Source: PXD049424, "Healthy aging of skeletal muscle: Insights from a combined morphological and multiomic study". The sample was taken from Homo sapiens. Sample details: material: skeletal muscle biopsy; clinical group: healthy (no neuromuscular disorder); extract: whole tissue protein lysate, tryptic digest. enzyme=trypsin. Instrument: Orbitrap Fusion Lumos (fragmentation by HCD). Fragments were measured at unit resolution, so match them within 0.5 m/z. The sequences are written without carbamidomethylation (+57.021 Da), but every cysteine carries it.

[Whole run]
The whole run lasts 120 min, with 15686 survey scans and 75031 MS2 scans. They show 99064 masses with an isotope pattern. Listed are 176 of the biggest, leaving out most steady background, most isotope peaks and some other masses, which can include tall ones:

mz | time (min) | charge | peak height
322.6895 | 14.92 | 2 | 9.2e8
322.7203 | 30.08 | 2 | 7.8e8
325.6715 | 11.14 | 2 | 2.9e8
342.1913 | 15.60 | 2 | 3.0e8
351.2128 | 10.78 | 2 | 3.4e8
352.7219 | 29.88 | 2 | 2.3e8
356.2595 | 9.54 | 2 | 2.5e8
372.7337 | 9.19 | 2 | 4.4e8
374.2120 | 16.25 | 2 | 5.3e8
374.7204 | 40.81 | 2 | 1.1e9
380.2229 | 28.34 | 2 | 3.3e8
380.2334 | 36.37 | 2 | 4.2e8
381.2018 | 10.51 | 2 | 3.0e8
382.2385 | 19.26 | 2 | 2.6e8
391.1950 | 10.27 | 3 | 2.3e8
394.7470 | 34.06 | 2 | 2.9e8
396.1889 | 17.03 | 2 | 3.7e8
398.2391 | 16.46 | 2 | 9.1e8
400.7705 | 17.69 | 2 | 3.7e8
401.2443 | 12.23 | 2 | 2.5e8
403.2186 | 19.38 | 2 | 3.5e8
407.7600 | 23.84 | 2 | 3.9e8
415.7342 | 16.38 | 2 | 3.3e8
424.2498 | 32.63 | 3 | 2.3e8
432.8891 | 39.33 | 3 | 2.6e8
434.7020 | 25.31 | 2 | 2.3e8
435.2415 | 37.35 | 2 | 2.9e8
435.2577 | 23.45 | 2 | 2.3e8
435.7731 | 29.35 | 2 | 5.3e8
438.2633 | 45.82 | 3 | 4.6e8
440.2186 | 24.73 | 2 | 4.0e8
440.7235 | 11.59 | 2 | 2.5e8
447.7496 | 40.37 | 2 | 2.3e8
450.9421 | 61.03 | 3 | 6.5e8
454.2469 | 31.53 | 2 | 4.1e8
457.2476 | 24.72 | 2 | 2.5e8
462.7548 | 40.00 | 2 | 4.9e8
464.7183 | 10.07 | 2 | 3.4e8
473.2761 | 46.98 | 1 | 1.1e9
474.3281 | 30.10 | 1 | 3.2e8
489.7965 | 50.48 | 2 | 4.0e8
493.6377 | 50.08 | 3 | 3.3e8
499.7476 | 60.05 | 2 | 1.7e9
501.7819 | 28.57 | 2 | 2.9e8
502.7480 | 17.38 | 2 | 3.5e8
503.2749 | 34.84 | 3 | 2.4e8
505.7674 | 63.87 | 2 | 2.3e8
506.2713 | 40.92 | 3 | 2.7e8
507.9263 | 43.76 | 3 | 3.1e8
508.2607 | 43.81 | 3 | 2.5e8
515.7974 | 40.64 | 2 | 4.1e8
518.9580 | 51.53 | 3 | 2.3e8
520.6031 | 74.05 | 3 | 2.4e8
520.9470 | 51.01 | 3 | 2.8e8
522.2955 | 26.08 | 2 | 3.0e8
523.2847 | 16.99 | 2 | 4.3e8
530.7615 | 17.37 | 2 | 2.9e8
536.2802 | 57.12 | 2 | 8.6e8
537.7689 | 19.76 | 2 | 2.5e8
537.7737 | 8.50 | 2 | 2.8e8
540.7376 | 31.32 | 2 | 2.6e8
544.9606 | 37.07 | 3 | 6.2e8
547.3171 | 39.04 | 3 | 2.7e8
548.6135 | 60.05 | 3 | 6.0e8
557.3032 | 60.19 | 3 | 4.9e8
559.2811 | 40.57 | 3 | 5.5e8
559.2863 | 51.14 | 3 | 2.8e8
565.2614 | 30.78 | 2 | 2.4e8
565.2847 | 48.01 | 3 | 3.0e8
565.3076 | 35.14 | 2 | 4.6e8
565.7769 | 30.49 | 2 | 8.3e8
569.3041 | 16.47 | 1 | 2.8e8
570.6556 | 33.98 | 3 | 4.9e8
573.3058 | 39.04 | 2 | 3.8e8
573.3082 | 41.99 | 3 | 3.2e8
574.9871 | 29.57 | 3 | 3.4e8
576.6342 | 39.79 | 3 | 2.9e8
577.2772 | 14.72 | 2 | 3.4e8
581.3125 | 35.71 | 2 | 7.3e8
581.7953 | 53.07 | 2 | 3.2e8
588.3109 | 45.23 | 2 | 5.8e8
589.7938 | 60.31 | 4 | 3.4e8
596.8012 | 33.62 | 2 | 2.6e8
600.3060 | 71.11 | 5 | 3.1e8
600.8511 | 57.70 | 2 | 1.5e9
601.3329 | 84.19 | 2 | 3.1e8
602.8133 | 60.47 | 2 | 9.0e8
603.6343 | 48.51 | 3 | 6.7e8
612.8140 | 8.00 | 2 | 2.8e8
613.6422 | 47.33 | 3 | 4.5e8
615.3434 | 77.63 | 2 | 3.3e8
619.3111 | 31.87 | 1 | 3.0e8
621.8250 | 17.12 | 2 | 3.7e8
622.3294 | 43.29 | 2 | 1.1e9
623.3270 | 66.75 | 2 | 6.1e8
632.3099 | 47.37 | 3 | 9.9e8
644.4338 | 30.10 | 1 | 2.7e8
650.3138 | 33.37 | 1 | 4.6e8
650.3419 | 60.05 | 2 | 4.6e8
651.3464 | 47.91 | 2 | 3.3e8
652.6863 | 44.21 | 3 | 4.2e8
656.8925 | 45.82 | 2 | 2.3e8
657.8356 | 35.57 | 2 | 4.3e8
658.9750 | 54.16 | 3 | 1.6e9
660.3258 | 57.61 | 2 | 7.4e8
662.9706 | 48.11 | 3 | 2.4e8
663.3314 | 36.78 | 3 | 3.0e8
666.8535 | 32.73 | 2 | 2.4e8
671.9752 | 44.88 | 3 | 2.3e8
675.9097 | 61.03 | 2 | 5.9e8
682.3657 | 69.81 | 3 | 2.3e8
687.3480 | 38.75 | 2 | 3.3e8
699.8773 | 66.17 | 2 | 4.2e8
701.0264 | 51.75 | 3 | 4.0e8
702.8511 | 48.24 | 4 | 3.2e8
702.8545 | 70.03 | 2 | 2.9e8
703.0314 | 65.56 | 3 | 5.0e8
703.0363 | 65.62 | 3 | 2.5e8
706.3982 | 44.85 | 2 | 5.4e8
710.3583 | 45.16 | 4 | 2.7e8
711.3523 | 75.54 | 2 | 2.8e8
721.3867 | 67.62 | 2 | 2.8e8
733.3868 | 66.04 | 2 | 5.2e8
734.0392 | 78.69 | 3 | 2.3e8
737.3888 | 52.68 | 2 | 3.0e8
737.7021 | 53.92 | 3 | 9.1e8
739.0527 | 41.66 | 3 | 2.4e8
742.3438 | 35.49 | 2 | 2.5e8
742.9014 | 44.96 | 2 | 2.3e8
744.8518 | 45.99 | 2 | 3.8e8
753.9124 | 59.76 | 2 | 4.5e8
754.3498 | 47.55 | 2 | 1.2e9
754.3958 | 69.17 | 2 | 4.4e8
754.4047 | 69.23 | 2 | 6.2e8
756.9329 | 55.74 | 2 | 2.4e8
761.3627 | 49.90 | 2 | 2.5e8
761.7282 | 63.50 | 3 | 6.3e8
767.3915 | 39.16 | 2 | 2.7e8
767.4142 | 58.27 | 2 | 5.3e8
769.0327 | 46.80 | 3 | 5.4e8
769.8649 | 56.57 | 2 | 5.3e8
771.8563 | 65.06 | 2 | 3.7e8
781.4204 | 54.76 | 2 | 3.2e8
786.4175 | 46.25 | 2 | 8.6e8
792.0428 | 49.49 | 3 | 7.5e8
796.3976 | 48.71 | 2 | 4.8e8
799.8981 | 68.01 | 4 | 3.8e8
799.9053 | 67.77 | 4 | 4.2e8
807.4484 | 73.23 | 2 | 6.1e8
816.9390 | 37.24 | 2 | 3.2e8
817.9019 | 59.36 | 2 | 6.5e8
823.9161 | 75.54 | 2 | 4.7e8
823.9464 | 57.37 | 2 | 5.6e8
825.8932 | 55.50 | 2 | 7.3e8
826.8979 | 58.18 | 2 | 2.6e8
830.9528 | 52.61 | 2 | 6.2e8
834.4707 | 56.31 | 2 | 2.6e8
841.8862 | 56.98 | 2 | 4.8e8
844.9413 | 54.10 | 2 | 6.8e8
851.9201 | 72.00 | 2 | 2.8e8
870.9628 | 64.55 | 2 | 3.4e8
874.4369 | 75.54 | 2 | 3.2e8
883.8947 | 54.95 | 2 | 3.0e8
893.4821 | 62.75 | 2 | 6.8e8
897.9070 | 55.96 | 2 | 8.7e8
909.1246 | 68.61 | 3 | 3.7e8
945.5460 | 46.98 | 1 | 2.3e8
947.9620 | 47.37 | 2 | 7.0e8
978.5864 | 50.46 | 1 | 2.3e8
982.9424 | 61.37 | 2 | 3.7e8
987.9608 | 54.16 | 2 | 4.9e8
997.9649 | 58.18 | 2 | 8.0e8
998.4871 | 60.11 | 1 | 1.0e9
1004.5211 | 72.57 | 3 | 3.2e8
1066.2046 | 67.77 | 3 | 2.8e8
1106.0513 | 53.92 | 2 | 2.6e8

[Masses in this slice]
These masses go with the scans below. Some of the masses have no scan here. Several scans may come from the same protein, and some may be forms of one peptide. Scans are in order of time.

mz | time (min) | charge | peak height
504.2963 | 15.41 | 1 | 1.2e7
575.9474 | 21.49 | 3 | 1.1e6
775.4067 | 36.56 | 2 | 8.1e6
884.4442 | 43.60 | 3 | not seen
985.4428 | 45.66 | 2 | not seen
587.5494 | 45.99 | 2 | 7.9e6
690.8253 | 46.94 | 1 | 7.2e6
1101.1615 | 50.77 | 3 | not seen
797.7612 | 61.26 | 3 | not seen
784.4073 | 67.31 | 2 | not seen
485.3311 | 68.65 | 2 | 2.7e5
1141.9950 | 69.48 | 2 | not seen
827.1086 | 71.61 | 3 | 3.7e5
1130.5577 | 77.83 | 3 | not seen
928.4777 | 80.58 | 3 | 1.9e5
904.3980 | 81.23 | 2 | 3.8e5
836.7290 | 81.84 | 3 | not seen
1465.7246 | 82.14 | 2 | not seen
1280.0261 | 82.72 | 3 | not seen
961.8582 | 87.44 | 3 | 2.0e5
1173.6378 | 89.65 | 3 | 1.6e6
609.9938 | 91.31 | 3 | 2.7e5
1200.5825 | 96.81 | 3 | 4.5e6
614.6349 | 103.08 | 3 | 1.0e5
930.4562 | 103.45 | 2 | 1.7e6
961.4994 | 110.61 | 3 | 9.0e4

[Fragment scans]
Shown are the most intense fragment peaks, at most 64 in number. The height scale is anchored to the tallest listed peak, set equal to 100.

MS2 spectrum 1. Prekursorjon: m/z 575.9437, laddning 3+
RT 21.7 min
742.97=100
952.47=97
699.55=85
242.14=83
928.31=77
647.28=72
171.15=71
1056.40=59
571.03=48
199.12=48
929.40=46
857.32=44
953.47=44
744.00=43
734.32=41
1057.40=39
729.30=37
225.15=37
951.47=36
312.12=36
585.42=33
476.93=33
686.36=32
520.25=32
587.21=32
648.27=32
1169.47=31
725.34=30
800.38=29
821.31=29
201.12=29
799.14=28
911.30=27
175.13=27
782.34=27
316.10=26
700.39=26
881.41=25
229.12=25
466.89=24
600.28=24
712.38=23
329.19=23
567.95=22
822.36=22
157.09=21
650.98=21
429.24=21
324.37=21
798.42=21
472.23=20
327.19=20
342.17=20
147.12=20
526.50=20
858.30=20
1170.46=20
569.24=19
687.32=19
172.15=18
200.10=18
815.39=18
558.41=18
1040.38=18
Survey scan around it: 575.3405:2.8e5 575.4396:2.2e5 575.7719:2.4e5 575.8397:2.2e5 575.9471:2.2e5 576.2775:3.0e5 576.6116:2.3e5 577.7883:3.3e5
Best hit: IQSPMLQAQEQCHR (confident)
Protein: Obscurin (OBSCN, Q5VST9)
Ions assigned: 157.09: y1-H2O, 175.13: y1, 242.14: b2, 312.12: y2, 329.19: b3, 429.24: y6^2, 472.23: y3, 585.42: y9^2, 600.28: y4, 650.98: y10^2, 699.55: y11^2, 729.30: y5, 742.97: y12^2, 798.42: b7, 857.32: y6, 858.30: y6 13C, 911.30: y7-NH3, 928.31: y7, 929.40: y7 13C, 1056.40: y8, 1057.40: y8 13C, 1169.47: y9, 1170.46: y9 13C

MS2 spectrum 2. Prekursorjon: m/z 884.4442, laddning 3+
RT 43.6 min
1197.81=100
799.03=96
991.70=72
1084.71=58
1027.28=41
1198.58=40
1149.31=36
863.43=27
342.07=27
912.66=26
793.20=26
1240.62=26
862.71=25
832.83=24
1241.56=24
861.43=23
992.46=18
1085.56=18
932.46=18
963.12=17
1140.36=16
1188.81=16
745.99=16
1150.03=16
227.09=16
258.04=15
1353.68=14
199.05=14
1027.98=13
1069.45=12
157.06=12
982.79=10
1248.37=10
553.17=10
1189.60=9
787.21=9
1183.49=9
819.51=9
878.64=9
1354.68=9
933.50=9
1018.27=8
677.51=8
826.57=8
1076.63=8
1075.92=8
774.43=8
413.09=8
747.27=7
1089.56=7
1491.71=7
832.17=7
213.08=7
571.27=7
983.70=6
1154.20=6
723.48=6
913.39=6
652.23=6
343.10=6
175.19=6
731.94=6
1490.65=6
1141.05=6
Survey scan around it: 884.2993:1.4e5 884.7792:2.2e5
Best hit: GVTPEDAGTVSFHLGNHASSAQLTVR (confident)
Protein: Obscurin (OBSCN, Q5VST9)
Ions assigned: 157.06: b2, 175.19: y1, 258.04: b3, 571.27: a6, 652.23: b7-H2O, 677.51: y13^2, 723.48: y21^3, 745.99: y14^2, 774.43: y7, 799.03: y23^3, 819.51: y15^2, 826.57: b25^3 or y24-H2O^3, 861.43: y8, 863.43: y16^2, 878.64: prec-H2O^3, 912.66: y17^2, 932.46: y9, 933.50: y9 13C, 963.12: y18^2, 982.79: b20^2 or y19-H2O^2, 991.70: y19^2, 1018.27: b21^2 or y20-H2O^2, 1027.28: y20^2, 1069.45: y10, 1084.71: y21^2, 1149.31: y22^2, 1183.49: y11, 1197.81: y23^2, 1240.62: y12, 1241.56: y12 13C, 1248.37: y24^2, 1353.68: y13, 1354.68: y13 13C, 1490.65: y14

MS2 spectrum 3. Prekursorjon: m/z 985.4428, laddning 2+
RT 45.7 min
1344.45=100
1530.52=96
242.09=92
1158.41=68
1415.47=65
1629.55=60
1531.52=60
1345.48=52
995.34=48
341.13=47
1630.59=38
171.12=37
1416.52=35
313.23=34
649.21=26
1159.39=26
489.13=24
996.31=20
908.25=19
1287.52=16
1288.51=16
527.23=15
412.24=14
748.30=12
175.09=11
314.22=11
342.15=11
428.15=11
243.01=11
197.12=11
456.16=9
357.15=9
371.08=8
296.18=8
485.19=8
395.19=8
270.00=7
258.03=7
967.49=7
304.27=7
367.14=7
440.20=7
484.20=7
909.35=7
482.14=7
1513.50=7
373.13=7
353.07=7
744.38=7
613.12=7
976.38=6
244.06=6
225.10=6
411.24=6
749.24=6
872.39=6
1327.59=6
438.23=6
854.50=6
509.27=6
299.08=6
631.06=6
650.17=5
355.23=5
Best hit: GLAVVDAGEYSCVCGQER (confident)
Protein: Obscurin (OBSCN, Q5VST9)
Ions assigned: 171.12: b2, 175.09: y1, 225.10: b3-NH3, 242.09: b3, 304.27: y2, 313.23: a4, 341.13: b4, 412.24: a5, 440.20: b5, 489.13: y4, 527.23: a6, 649.21: y5, 650.17: y5 13C, 748.30: y6, 749.24: y6 13C, 908.25: y7, 909.35: y7 13C, 976.38: prec-H2O^2, 995.34: y8, 996.31: y8 13C, 1158.41: y9, 1159.39: y9 13C, 1287.52: y10, 1288.51: y10 13C, 1327.59: y11-NH3, 1344.45: y11, 1345.48: y11 13C, 1415.47: y12, 1416.52: y12 13C, 1513.50: y13-NH3, 1530.52: y13, 1531.52: y13 13C, 1629.55: y14, 1630.59: y14 13C

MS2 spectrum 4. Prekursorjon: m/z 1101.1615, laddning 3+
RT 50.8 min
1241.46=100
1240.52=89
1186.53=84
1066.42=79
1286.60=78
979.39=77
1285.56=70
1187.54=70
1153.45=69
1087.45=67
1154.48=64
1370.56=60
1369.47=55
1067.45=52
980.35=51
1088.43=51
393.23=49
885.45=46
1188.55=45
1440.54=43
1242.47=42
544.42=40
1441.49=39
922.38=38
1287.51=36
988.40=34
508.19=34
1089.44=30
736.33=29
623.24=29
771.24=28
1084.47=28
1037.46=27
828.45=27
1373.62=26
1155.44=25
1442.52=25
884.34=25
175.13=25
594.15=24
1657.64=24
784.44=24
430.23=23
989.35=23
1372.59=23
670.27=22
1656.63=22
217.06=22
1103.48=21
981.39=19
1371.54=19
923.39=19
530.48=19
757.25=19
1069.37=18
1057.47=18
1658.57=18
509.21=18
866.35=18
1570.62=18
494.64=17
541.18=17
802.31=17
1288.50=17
Best hit: FGQVTHSACVVVSGSESEAESSSGGELDDAFR (confident)
Protein: Obscurin (OBSCN, Q5VST9)
Ions assigned: 175.13: y1, 393.23: y3, 494.64: b9^2, 508.19: y4, 544.42: b10^2, 623.24: y5, 670.27: b6, 736.33: y6, 757.25: b7, 828.45: b8, 884.34: y17-H2O^2, 922.38: y8, 923.39: y8 13C, 979.39: y9, 980.35: y9 13C, 988.40: b9, 989.35: b9 13C, 1066.42: y10, 1067.45: y10 13C, 1069.37: b10-H2O, 1087.45: b10, 1088.43: b10 13C, 1153.45: y11, 1186.53: b11, 1187.54: b11 13C, 1240.52: y12, 1285.56: b12, 1369.47: y13, 1372.59: b13, 1440.54: y14, 1441.49: y14 13C, 1656.63: y16, 1657.64: y16 13C

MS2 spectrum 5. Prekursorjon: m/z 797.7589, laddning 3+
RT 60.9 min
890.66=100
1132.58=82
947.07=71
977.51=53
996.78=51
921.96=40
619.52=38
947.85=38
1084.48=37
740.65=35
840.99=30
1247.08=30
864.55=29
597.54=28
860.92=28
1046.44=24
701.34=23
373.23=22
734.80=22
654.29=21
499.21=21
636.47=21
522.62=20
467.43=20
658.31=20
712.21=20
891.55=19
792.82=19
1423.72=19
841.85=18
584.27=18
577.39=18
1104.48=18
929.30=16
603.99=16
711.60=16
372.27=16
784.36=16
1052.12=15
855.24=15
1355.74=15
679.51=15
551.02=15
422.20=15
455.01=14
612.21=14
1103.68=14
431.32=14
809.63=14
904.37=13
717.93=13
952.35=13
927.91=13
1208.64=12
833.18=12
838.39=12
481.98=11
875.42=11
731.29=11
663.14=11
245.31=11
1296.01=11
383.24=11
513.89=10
Best hit: KGDVVIVLTGWRPGSGFTNTMR (fairly confident)
Protein: Pyruvate kinase PKM (PKM, P14618)
Ions assigned: 372.27: a4, 383.24: b4-NH3, 499.21: b5, 612.21: y11^2 or b6, 663.14: b12^2, 711.60: b13^2 or b7, 784.36: y14^2, 840.99: y15^2, 890.66: y16^2, 947.07: y17^2, 952.35: y9-H2O, 996.78: y18^2, 1046.44: y19^2, 1103.68: y20^2, 1132.58: y21^2

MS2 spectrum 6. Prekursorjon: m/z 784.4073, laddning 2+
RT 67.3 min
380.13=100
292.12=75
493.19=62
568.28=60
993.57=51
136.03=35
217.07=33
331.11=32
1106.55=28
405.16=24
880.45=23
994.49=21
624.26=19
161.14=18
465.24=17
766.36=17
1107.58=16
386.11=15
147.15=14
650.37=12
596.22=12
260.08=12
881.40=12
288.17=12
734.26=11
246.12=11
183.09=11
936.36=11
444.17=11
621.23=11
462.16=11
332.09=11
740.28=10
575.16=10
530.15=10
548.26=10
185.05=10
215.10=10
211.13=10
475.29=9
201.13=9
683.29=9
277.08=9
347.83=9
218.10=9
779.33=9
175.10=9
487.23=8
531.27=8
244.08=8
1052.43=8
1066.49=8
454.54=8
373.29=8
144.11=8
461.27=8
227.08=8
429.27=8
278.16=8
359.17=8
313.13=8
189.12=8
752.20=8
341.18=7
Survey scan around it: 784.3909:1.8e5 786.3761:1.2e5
Best hit: SENMIITEYNLLK (confident)
Protein: Obscurin (OBSCN, Q5VST9)
Ions assigned: 136.03: imm(Y), 147.15: y1, 189.12: a2, 217.07: b2, 260.08: y2, 313.13: b3-H2O, 331.11: b3, 373.29: y3, 444.17: b4-H2O, 462.16: b4, 487.23: y4, 575.16: b5, 650.37: y5, 779.33: y6, 880.45: y7, 881.40: y7 13C, 993.57: y8, 994.49: y8 13C, 1106.55: y9, 1107.58: y9 13C

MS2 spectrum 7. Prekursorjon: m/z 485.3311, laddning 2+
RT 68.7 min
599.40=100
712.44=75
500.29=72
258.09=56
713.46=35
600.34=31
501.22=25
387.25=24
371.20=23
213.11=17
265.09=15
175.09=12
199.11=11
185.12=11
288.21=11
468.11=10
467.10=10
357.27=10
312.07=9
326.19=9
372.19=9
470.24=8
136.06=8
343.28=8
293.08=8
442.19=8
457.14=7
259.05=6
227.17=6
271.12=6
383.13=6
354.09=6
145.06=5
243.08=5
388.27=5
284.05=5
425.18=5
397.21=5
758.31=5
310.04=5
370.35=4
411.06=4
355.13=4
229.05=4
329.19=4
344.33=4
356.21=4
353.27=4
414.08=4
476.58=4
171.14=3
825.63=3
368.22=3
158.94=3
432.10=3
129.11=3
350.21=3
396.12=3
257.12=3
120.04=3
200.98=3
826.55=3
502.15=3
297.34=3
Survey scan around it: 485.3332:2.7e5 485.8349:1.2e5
Best hit: SGLLVLVIR (fairly confident)
Protein: Obscurin (OBSCN, Q5VST9)
Ions assigned: 145.06: b2, 175.09: y1, 258.09: b3, 271.12: y2-NH3, 288.21: y2, 353.27: b4-H2O, 371.20: b4, 387.25: y3, 388.27: y3 13C, 470.24: b5, 500.29: y4, 501.22: y4 13C, 599.40: y5, 600.34: y5 13C, 712.44: y6, 713.46: y6 13C, 825.63: y7

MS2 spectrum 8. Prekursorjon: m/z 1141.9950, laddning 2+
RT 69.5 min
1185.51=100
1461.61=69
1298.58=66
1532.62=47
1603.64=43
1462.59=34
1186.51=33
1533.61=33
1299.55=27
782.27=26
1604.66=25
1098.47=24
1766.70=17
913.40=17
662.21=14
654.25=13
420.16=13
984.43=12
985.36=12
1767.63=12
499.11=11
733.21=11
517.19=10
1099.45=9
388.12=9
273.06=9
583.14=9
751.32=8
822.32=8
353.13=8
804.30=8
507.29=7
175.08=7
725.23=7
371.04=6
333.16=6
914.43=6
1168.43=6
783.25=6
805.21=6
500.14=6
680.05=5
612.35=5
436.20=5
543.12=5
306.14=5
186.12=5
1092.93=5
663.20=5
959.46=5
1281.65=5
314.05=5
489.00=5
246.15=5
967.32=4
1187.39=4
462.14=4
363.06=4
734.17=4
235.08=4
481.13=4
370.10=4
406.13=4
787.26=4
Best hit: EDSGQYAAYISNAMGAAYSSAR (fairly confident)
Protein: Obscurin (OBSCN, Q5VST9)
Ions assigned: 175.08: y1, 246.15: y2, 314.05: b3-H2O, 333.16: y3, 371.04: b4-H2O, 420.16: y4, 499.11: b5-H2O, 517.19: b5, 583.14: y5, 654.25: y6, 662.21: b6-H2O, 725.23: y7, 733.21: b7-H2O, 751.32: b7, 782.27: y8, 783.25: y8 13C, 804.30: b8-H2O, 822.32: b8, 913.40: y9, 914.43: y9 13C, 984.43: y10, 985.36: b9, 1098.47: b10 or y11, 1185.51: y12, 1186.51: y12 13C, 1298.58: y13, 1299.55: b12, 1461.61: y14, 1462.59: y14 13C, 1532.62: y15, 1533.61: y15 13C, 1603.64: y16, 1604.66: y16 13C, 1766.70: y17, 1767.63: y17 13C

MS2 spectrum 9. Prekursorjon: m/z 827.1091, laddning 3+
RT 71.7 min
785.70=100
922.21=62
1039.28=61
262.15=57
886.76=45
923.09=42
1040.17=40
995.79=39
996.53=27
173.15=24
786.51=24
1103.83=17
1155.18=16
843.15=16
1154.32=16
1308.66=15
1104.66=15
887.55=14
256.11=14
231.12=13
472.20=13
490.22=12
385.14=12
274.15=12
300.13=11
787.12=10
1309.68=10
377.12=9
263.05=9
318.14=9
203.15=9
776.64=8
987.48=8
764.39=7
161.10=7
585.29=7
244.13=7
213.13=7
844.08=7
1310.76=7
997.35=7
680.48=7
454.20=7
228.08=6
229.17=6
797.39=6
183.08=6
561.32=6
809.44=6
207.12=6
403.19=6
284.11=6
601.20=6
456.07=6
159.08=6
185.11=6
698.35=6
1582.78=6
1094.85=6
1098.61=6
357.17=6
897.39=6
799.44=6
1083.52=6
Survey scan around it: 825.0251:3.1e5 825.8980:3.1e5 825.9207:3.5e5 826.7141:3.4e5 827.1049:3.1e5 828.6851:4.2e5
Best hit: unassigned

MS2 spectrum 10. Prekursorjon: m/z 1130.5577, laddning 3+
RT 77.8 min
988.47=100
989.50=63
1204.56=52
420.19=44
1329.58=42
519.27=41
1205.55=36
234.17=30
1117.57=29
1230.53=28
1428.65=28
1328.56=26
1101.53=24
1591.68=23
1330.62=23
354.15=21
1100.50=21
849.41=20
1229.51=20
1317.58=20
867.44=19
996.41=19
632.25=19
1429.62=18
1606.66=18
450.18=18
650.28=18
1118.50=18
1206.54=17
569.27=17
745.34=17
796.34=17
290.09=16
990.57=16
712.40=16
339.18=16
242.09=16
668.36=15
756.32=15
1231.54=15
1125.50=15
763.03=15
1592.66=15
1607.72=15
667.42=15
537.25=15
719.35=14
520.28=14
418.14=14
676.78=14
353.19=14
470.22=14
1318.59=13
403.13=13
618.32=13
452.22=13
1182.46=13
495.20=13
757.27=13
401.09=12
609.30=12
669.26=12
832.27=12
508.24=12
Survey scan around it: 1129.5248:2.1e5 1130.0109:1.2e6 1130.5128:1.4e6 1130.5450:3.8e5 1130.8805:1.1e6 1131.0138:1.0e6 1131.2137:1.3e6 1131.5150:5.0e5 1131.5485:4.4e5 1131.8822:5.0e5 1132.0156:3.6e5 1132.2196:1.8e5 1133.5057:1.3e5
Best hit: EPLQSLQAEEGSTATLQCELSEPTATVVWSK (confident)
Protein: Obscurin (OBSCN, Q5VST9)
Ions assigned: 234.17: y2, 403.13: y3-NH3, 420.19: y3, 450.18: b4-H2O, 519.27: y4, 520.28: y4 13C, 537.25: b5-H2O, 618.32: y5, 650.28: b6-H2O, 668.36: b6, 719.35: y6, 763.03: b15-H2O^2, 796.34: b7, 849.41: b8-H2O, 867.44: b8, 988.47: y9, 989.50: y9 13C, 996.41: b9, 1100.50: y10-NH3, 1117.57: y10, 1118.50: y10 13C, 1125.50: b10, 1182.46: b11, 1204.56: y11, 1205.55: y11 13C, 1317.58: y12, 1318.59: y12 13C, 1428.65: y13-H2O, 1429.62: y13-H2O 13C, 1606.66: y14, 1607.72: y14 13C

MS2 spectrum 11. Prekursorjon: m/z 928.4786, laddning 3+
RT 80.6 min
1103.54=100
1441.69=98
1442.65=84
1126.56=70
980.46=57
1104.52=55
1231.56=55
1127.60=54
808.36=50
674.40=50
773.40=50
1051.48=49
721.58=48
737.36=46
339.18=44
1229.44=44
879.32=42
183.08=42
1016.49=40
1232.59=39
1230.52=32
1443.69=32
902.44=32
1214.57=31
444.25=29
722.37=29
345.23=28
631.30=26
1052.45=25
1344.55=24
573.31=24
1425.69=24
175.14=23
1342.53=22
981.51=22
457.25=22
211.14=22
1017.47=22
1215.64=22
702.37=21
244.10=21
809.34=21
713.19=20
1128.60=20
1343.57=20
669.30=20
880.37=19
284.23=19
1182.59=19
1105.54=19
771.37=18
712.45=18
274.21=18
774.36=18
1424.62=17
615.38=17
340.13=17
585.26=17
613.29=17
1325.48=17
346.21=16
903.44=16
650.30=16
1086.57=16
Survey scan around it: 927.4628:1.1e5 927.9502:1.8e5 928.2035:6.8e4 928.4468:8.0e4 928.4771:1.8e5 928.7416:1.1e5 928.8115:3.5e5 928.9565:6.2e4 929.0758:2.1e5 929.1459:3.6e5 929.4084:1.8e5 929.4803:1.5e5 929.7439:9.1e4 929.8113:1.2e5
Best hit: AGATGVQWCLQGLPLQSNEVTEVAVR (confident)
Protein: Obscurin (OBSCN, Q5VST9)
Ions assigned: 175.14: y1, 274.21: y2, 345.23: y3, 444.25: y4, 457.25: b6, 573.31: y5, 585.26: b7, 615.38: b12^2, 674.40: y6, 712.45: y13-H2O^2, 721.58: y13^2, 771.37: b8, 773.40: y7, 774.36: y7 13C, 902.44: y8, 903.44: y8 13C, 1016.49: y9, 1017.47: y9 13C, 1086.57: y10-NH3, 1103.54: y10, 1104.52: y10 13C, 1214.57: y11-NH3, 1215.64: y11-NH3 13C, 1229.44: b12, 1230.52: b12 13C, 1231.56: y11, 1232.59: y11 13C, 1342.53: b13, 1343.57: b13 13C, 1344.55: y12, 1441.69: y13, 1442.65: y13 13C

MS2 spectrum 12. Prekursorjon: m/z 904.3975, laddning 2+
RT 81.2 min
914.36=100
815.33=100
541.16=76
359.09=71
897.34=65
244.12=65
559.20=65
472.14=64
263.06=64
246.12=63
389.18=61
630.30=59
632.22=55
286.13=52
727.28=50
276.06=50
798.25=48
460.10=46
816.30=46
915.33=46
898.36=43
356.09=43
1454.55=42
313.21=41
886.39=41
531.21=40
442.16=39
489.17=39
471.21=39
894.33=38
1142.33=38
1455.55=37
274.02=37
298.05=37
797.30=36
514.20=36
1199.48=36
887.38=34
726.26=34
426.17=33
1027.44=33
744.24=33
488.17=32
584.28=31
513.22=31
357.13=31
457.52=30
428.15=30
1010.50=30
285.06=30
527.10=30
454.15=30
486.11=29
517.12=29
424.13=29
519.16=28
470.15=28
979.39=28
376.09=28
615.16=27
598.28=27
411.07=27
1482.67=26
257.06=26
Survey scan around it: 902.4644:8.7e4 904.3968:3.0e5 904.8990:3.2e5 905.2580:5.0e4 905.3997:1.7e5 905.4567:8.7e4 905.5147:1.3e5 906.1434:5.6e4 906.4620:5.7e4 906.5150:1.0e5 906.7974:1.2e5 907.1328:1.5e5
Best hit: AEGSDVANAVLDGADCIM (confident)
Protein: Pyruvate kinase PKM (PKM, P14618)
Ions assigned: 263.06: y2, 442.16: b5-H2O, 460.10: b5, 531.21: a6, 541.16: b6-H2O, 559.20: b6, 630.30: b7, 726.26: b8-H2O, 727.28: b8-NH3, 744.24: b8, 797.30: b9-H2O, 815.33: b9, 816.30: b9 13C, 894.33: y8, 914.36: b10, 915.33: b10 13C, 1010.50: b11-NH3, 1027.44: b11, 1199.48: b13

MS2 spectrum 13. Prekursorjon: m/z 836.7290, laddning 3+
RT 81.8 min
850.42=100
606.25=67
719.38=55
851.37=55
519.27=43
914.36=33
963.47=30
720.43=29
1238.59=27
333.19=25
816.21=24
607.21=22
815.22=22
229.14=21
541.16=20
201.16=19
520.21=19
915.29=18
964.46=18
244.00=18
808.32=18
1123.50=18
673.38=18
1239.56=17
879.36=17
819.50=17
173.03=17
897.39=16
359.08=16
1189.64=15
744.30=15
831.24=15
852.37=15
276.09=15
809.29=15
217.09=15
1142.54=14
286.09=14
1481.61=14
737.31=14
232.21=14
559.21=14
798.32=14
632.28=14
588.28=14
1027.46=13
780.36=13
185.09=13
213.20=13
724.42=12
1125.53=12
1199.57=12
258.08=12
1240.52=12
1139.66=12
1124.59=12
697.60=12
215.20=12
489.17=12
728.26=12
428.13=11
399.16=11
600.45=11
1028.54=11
Best hit: no reliable match

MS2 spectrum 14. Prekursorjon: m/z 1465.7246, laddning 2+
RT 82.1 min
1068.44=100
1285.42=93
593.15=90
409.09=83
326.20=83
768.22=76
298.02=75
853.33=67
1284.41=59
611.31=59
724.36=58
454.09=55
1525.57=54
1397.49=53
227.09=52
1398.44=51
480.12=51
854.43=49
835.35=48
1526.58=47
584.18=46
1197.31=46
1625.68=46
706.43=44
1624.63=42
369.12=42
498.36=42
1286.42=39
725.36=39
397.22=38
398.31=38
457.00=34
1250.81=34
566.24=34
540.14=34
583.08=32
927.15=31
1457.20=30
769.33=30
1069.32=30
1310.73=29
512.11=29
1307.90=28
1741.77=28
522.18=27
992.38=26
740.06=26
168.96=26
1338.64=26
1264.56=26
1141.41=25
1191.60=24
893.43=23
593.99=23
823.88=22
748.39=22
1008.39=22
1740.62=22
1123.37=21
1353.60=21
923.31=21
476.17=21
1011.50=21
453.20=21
Best hit: APEVTILEPLQDVQLSEGQDASFQCR (fairly confident)
Protein: Obscurin (OBSCN, Q5VST9)
Ions assigned: 168.96: b2, 298.02: b3, 369.12: a4, 397.22: b4, 480.12: b5-H2O, 593.15: b6-H2O or y4-NH3, 611.31: b6, 724.36: b7, 768.22: y6, 769.33: y6 13C, 835.35: b8-H2O, 853.33: b8, 1011.50: y8, 1068.44: y9, 1069.32: y9 13C, 1191.60: b11, 1197.31: y10, 1284.41: y11, 1397.49: y12, 1398.44: y12 13C, 1525.57: y13, 1526.58: y13 13C, 1624.63: y14, 1625.68: y14 13C

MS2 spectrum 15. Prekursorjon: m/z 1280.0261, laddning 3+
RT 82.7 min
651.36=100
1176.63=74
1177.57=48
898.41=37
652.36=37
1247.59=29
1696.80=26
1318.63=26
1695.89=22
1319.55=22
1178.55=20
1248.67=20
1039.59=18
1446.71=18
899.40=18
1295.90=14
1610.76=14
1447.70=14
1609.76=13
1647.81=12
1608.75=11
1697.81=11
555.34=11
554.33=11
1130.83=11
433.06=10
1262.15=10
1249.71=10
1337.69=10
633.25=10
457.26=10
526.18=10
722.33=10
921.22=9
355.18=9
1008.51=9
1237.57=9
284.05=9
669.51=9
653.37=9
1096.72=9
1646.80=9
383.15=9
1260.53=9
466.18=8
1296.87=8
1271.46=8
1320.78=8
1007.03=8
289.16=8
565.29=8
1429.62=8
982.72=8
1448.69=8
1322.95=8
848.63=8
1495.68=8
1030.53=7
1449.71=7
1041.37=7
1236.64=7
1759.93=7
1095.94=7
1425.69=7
Best hit: YRLPPGVDPAAVTSALSPEGVLSIQAAPASAQAPPPAAAK picked at isotope +1 (fairly confident)
Protein: Heat shock protein beta-6 (HSPB6, O14558)
Ions assigned: 289.16: y3, 433.06: b3, 457.26: y5, 554.33: y6, 633.25: y7-H2O, 651.36: y7, 652.36: y7 13C, 669.51: b13^2, 722.33: y8, 848.63: b17^2, 898.41: b8, 899.40: b8 13C, 1008.51: y11, 1030.53: b21-H2O^2, 1039.59: b21^2, 1095.94: b22^2, 1176.63: y13, 1177.57: y13 13C, 1236.64: b12, 1247.59: y14, 1248.67: y14 13C, 1260.53: b25^2, 1295.90: b26^2, 1318.63: y15, 1319.55: y15 13C, 1337.69: b13, 1429.62: y16-NH3, 1446.71: y16, 1447.70: y16 13C, 1495.68: b15, 1608.75: b16, 1609.76: b16 13C, 1646.80: y18, 1695.89: b17, 1696.80: b17 13C, 1759.93: y19

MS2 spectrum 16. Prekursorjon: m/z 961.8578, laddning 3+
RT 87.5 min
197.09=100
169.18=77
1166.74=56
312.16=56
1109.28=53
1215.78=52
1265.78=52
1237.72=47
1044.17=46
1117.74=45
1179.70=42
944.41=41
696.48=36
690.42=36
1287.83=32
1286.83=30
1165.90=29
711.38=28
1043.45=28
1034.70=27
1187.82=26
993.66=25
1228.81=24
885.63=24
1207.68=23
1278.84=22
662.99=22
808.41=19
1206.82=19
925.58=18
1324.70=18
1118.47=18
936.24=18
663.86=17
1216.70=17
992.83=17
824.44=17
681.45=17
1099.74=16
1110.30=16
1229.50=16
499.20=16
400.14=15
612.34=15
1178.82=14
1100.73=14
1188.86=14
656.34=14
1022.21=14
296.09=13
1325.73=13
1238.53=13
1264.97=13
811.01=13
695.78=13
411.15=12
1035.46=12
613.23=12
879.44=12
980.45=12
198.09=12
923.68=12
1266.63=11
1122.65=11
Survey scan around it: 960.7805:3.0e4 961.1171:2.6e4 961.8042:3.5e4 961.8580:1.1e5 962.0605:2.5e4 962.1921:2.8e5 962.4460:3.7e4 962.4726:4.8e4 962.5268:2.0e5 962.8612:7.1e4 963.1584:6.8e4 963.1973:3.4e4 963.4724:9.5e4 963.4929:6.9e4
Best hit: KGDVVIVLTGWRPGSGFTNTMR(cit)VVPVP (confident)
Protein: Pyruvate kinase PKM (PKM, P14618)
Ions assigned: 169.18: b2-NH3, 197.09: y2-H2O, 312.16: y3, 400.14: b4, 411.15: y4, 499.20: b5, 612.34: b6, 662.99: b12^2, 696.48: b20^3, 711.38: b7 or b13^2, 824.44: b8, 885.63: b17^2, 923.68: b26^3, 925.58: b9, 936.24: b18^2, 980.45: y18^2, 1034.70: b20-H2O^2, 1043.45: b20^2, 1109.28: b21^2, 1178.82: b22-H2O^2, 1187.82: b22^2, 1286.83: b24^2, 1324.70: b12, 1325.73: b12 13C

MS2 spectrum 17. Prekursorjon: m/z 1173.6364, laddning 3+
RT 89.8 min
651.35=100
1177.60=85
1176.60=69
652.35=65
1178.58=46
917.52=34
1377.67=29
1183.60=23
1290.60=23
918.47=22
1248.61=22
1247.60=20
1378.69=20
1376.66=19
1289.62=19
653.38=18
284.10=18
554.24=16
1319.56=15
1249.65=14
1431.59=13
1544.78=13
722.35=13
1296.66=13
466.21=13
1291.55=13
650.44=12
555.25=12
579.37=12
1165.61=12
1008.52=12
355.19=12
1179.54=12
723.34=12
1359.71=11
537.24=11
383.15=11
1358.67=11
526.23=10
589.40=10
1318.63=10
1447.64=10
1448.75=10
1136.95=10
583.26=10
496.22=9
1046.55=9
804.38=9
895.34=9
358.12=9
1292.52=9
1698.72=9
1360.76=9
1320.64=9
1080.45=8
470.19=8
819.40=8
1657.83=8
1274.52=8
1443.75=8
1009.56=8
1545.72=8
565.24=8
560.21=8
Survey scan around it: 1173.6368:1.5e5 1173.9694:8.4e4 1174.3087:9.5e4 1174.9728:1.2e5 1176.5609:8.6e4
Best hit: LPPGVDPAAVTSALSPEGVLSIQAAPASAQ(deam)APPPAAAK (leaning)
Protein: Heat shock protein beta-6 (HSPB6, O14558), if the peptide is right
Ions assigned: 537.24: y6-NH3, 554.24: y6, 579.37: b6, 589.40: y13^2, 651.35: y7, 722.35: y8, 917.52: b10, 918.47: b10 13C, 1080.45: y12, 1176.60: b13, 1177.60: y13, 1178.58: y13 13C, 1248.61: y14, 1249.65: y14 13C, 1289.62: b14, 1319.56: y15, 1320.64: y15 13C, 1358.67: b15-H2O, 1376.66: b15, 1377.67: y30-H2O^2, 1447.64: y16, 1448.75: y16 13C

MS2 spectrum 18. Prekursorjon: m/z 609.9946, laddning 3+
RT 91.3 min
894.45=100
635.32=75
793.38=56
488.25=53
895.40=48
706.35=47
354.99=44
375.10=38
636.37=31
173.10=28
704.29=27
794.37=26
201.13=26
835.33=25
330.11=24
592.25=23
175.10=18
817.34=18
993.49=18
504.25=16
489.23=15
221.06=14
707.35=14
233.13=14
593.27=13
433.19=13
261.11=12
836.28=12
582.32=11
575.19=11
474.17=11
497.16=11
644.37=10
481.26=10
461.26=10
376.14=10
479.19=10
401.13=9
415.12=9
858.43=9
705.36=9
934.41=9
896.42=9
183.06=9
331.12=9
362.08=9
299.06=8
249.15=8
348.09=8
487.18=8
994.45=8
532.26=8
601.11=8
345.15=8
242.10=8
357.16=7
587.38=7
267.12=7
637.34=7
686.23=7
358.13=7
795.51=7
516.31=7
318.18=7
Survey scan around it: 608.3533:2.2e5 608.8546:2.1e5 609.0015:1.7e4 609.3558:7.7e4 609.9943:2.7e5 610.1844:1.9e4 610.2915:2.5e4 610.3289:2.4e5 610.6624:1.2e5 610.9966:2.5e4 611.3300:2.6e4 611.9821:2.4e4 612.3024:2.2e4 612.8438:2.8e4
Best hit: VTFLAGDMVTSAFLTVR (confident)
Protein: Obscurin (OBSCN, Q5VST9)
Ions assigned: 173.10: a2, 175.10: y1, 183.06: b2-H2O, 201.13: b2, 318.18: y5^2, 330.11: b3-H2O, 348.09: b3, 357.16: y3-H2O, 375.10: y3, 376.14: y3 13C, 433.19: a4, 461.26: b4, 488.25: y4, 489.23: y4 13C, 497.16: y9^2, 504.25: a5, 532.26: b5, 635.32: y5, 636.37: y5 13C, 686.23: b7-H2O, 704.29: b7, 705.36: b7 13C, 706.35: y6, 707.35: y6 13C, 793.38: y7, 794.37: y7 13C, 817.34: b8-H2O, 835.33: b8, 836.28: b8 13C, 894.45: y8, 895.40: y8 13C, 934.41: b9, 993.49: y9, 994.45: y9 13C

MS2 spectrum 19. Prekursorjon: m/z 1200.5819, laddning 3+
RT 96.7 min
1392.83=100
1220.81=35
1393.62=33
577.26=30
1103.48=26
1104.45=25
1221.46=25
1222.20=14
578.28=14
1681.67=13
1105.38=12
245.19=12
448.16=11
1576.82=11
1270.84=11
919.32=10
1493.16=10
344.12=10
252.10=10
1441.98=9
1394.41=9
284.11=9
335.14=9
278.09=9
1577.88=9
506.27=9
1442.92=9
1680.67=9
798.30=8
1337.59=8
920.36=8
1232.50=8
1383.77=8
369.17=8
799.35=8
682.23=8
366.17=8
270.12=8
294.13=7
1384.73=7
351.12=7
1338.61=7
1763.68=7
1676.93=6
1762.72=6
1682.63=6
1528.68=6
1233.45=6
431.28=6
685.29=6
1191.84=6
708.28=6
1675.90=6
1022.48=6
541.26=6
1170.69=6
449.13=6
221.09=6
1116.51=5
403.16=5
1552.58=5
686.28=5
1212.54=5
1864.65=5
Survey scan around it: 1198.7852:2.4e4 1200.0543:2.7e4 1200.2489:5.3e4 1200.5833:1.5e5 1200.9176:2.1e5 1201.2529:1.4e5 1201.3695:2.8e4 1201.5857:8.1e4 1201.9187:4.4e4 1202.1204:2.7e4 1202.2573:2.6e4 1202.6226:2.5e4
Best hit: IGYNPATVPFVPISGWHGDNMLEPSPN(deam)MPWFK (tentative); IGYNPATVPFVPISGWHGDN(deam)MLEPSPNMPWFK (doubtful)
Protein: Elongation factor 1-alpha 2 (EEF1A2, Q05639), if the peptide is right
Ions assigned (first sequence): 294.13: y2, 431.28: b4-NH3, 448.16: b4, 577.26: y4, 578.28: y4 13C, 708.28: y5, 798.30: b8-H2O, 919.32: b17^2, 1220.81: y21^2, 1270.84: y22^2, 1383.77: y24-H2O^2, 1392.83: y24^2, 1441.98: y25^2, 1493.16: y26^2, 1528.68: y27^2, 1576.82: y28^2

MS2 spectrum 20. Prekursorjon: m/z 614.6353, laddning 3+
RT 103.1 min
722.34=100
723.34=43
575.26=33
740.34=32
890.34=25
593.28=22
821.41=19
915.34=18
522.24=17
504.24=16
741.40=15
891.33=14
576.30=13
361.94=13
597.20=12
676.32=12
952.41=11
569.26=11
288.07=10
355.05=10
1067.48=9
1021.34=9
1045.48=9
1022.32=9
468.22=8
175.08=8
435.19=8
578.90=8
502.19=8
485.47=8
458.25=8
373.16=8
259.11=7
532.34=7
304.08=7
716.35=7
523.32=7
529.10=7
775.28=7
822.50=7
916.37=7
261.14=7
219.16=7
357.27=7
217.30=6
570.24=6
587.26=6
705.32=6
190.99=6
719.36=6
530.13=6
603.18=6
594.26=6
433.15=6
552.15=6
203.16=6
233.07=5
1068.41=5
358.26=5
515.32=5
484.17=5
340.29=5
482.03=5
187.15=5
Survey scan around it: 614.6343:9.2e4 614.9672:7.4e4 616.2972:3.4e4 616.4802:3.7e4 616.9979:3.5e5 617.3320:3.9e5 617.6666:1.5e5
Best hit: FGVEQDVD(-h2o)MVFASFIR (doubtful); FGVEQDVDMVFAS(-h2o)FIR (doubtful)
Protein: Pyruvate kinase PKM (PKM, P14618), if the peptide is right
Ions assigned (first sequence): 175.08: y1, 288.07: y2, 304.08: b3, 433.15: b4, 435.19: y3, 502.19: b9^2, 504.24: y4-H2O, 522.24: y4, 523.32: y4 13C, 593.28: y5, 594.26: y5 13C, 676.32: b6, 705.32: y12^2, 722.34: y6-H2O, 723.34: y6-H2O 13C, 740.34: y6, 741.40: y6 13C, 775.28: b7, 821.41: y7-H2O, 822.50: y7-H2O 13C, 952.41: y8-H2O, 1067.48: y9, 1068.41: y9 13C

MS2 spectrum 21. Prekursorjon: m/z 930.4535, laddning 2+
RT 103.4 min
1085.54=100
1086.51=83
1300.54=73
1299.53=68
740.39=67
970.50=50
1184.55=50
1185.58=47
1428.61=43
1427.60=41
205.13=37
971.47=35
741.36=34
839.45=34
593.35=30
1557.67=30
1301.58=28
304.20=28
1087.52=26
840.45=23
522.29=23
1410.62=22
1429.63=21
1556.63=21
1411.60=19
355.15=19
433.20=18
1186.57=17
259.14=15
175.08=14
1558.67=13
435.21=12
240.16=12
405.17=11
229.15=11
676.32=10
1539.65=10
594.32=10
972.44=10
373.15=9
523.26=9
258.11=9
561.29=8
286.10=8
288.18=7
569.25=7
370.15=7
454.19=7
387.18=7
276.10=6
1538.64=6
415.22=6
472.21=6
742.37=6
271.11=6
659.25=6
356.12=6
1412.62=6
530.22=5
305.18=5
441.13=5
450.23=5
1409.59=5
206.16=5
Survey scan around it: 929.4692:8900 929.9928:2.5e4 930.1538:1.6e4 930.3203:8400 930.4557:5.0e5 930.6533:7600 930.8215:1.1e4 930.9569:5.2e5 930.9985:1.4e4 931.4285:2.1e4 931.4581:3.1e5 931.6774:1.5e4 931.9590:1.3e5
Best hit: FGVEQDVDMVFASFIR (confident)
Protein: Pyruvate kinase PKM (PKM, P14618)
Ions assigned: 175.08: y1, 205.13: b2, 271.11: y2-NH3, 276.10: a3, 286.10: b3-H2O, 288.18: y2, 304.20: b3, 405.17: a4, 415.22: b4-H2O, 433.20: b4, 435.21: y3, 522.29: y4, 523.26: y4 13C, 561.29: b5, 593.35: y5, 594.32: y5 13C, 659.25: b6-NH3, 676.32: b6, 740.39: y6, 741.36: y6 13C, 839.45: y7, 840.45: y7 13C, 970.50: y8, 971.47: y8 13C, 1085.54: y9, 1086.51: y9 13C, 1184.55: y10, 1299.53: y11, 1409.59: y12-H2O, 1410.62: y12-NH3, 1411.60: y12-NH3 13C, 1427.60: y12, 1428.61: y12 13C, 1538.64: y13-H2O, 1539.65: y13-NH3, 1556.63: y13

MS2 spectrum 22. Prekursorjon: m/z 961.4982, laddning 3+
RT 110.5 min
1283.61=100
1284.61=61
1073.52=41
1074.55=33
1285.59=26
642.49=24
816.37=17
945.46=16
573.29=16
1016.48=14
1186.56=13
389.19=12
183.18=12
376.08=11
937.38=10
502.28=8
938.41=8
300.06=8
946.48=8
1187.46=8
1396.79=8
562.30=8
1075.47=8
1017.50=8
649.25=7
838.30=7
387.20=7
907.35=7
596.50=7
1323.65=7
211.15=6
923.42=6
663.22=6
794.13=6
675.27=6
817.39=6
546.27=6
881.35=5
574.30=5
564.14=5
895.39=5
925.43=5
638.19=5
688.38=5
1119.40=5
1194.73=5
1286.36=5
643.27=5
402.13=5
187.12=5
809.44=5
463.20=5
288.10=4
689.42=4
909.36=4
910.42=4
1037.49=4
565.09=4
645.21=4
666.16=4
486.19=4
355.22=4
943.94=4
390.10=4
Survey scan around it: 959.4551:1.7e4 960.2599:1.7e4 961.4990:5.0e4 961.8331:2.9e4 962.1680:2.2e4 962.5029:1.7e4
Best hit: GEIFDIYVVTADYLPLGAEQDAITLR (confident)
Protein: Obscurin (OBSCN, Q5VST9)
Ions assigned: 187.12: b2, 288.10: y2, 300.06: b3, 389.19: y3, 390.10: y3 13C, 502.28: y4, 562.30: b5, 573.29: y5, 574.30: y5 13C, 642.49: y12^2, 675.27: b6, 688.38: y6, 816.37: y7, 817.39: y7 13C, 838.30: b7, 937.38: b8, 945.46: y8, 946.48: y8 13C, 1016.48: y9, 1017.50: y9 13C, 1073.52: y10, 1074.55: y10 13C, 1186.56: y11, 1187.46: y11 13C, 1283.61: y12, 1284.61: y12 13C, 1323.65: b12, 1396.79: y13

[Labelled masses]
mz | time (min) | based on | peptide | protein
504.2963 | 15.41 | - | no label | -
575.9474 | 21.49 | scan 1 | IQSPMLQAQEQCHR | OBSCN
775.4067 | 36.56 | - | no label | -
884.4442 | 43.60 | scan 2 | GVTPEDAGTVSFHLGNHASSAQLTVR | OBSCN
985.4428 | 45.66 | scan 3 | GLAVVDAGEYSCVCGQER | OBSCN
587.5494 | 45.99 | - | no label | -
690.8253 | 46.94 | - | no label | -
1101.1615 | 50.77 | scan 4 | FGQVTHSACVVVSGSESEAESSSGGELDDAFR | OBSCN
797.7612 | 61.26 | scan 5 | KGDVVIVLTGWRPGSGFTNTMR | PKM
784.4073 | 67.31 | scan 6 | SENMIITEYNLLK | OBSCN
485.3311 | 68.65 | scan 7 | SGLLVLVIR | OBSCN
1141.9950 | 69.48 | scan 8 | EDSGQYAAYISNAMGAAYSSAR | OBSCN
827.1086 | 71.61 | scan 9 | no label | -
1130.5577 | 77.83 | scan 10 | EPLQSLQAEEGSTATLQCELSEPTATVVWSK | OBSCN
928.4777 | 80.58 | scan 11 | AGATGVQWCLQGLPLQSNEVTEVAVR | OBSCN
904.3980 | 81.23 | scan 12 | AEGSDVANAVLDGADCIM | PKM
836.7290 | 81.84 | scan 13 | no label | -
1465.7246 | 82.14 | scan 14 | APEVTILEPLQDVQLSEGQDASFQCR | OBSCN
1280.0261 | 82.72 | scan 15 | YRLPPGVDPAAVTSALSPEGVLSIQAAPASAQAPPPAAAK picked at isotope +1 | HSPB6
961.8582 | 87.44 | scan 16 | KGDVVIVLTGWRPGSGFTNTMR(cit)VVPVP | PKM
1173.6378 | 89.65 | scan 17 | LPPGVDPAAVTSALSPEGVLSIQAAPASAQ(deam)APPPAAAK (uncertain) | HSPB6, if the peptide is right
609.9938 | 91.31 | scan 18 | VTFLAGDMVTSAFLTVR | OBSCN
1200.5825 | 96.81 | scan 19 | IGYNPATVPFVPISGWHGDNMLEPSPN(deam)MPWFK (only a guess) | EEF1A2, if the peptide is right
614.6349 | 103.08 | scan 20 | FGVEQDVD(-h2o)MVFASFIR (only a guess) | PKM, if the peptide is right
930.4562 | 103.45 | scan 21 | FGVEQDVDMVFASFIR | PKM
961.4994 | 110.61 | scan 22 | GEIFDIYVVTADYLPLGAEQDAITLR | OBSCN

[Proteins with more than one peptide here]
- Scans 1, 2, 3, 4, 6, 7, 8, 10, 11, 14, 18 and 22: 12 peptides of Obscurin (OBSCN, Q5VST9). These scans cover residues 3773-3790, 3894-3924, 4185-4210, 4221-4272, 4412-4428, 4977-5008, 5326-5347, 5599-5624, 6162-6170, 6199-6212 and 7794-7806 of its 7968 residues.
- Scans 5, 12, 16 and 21: 4 peptides of Pyruvate kinase PKM (PKM, P14618). These scans cover residues 231-246, 343-360 and 505-531 of its 531 residues. Scan 20 may belong here too.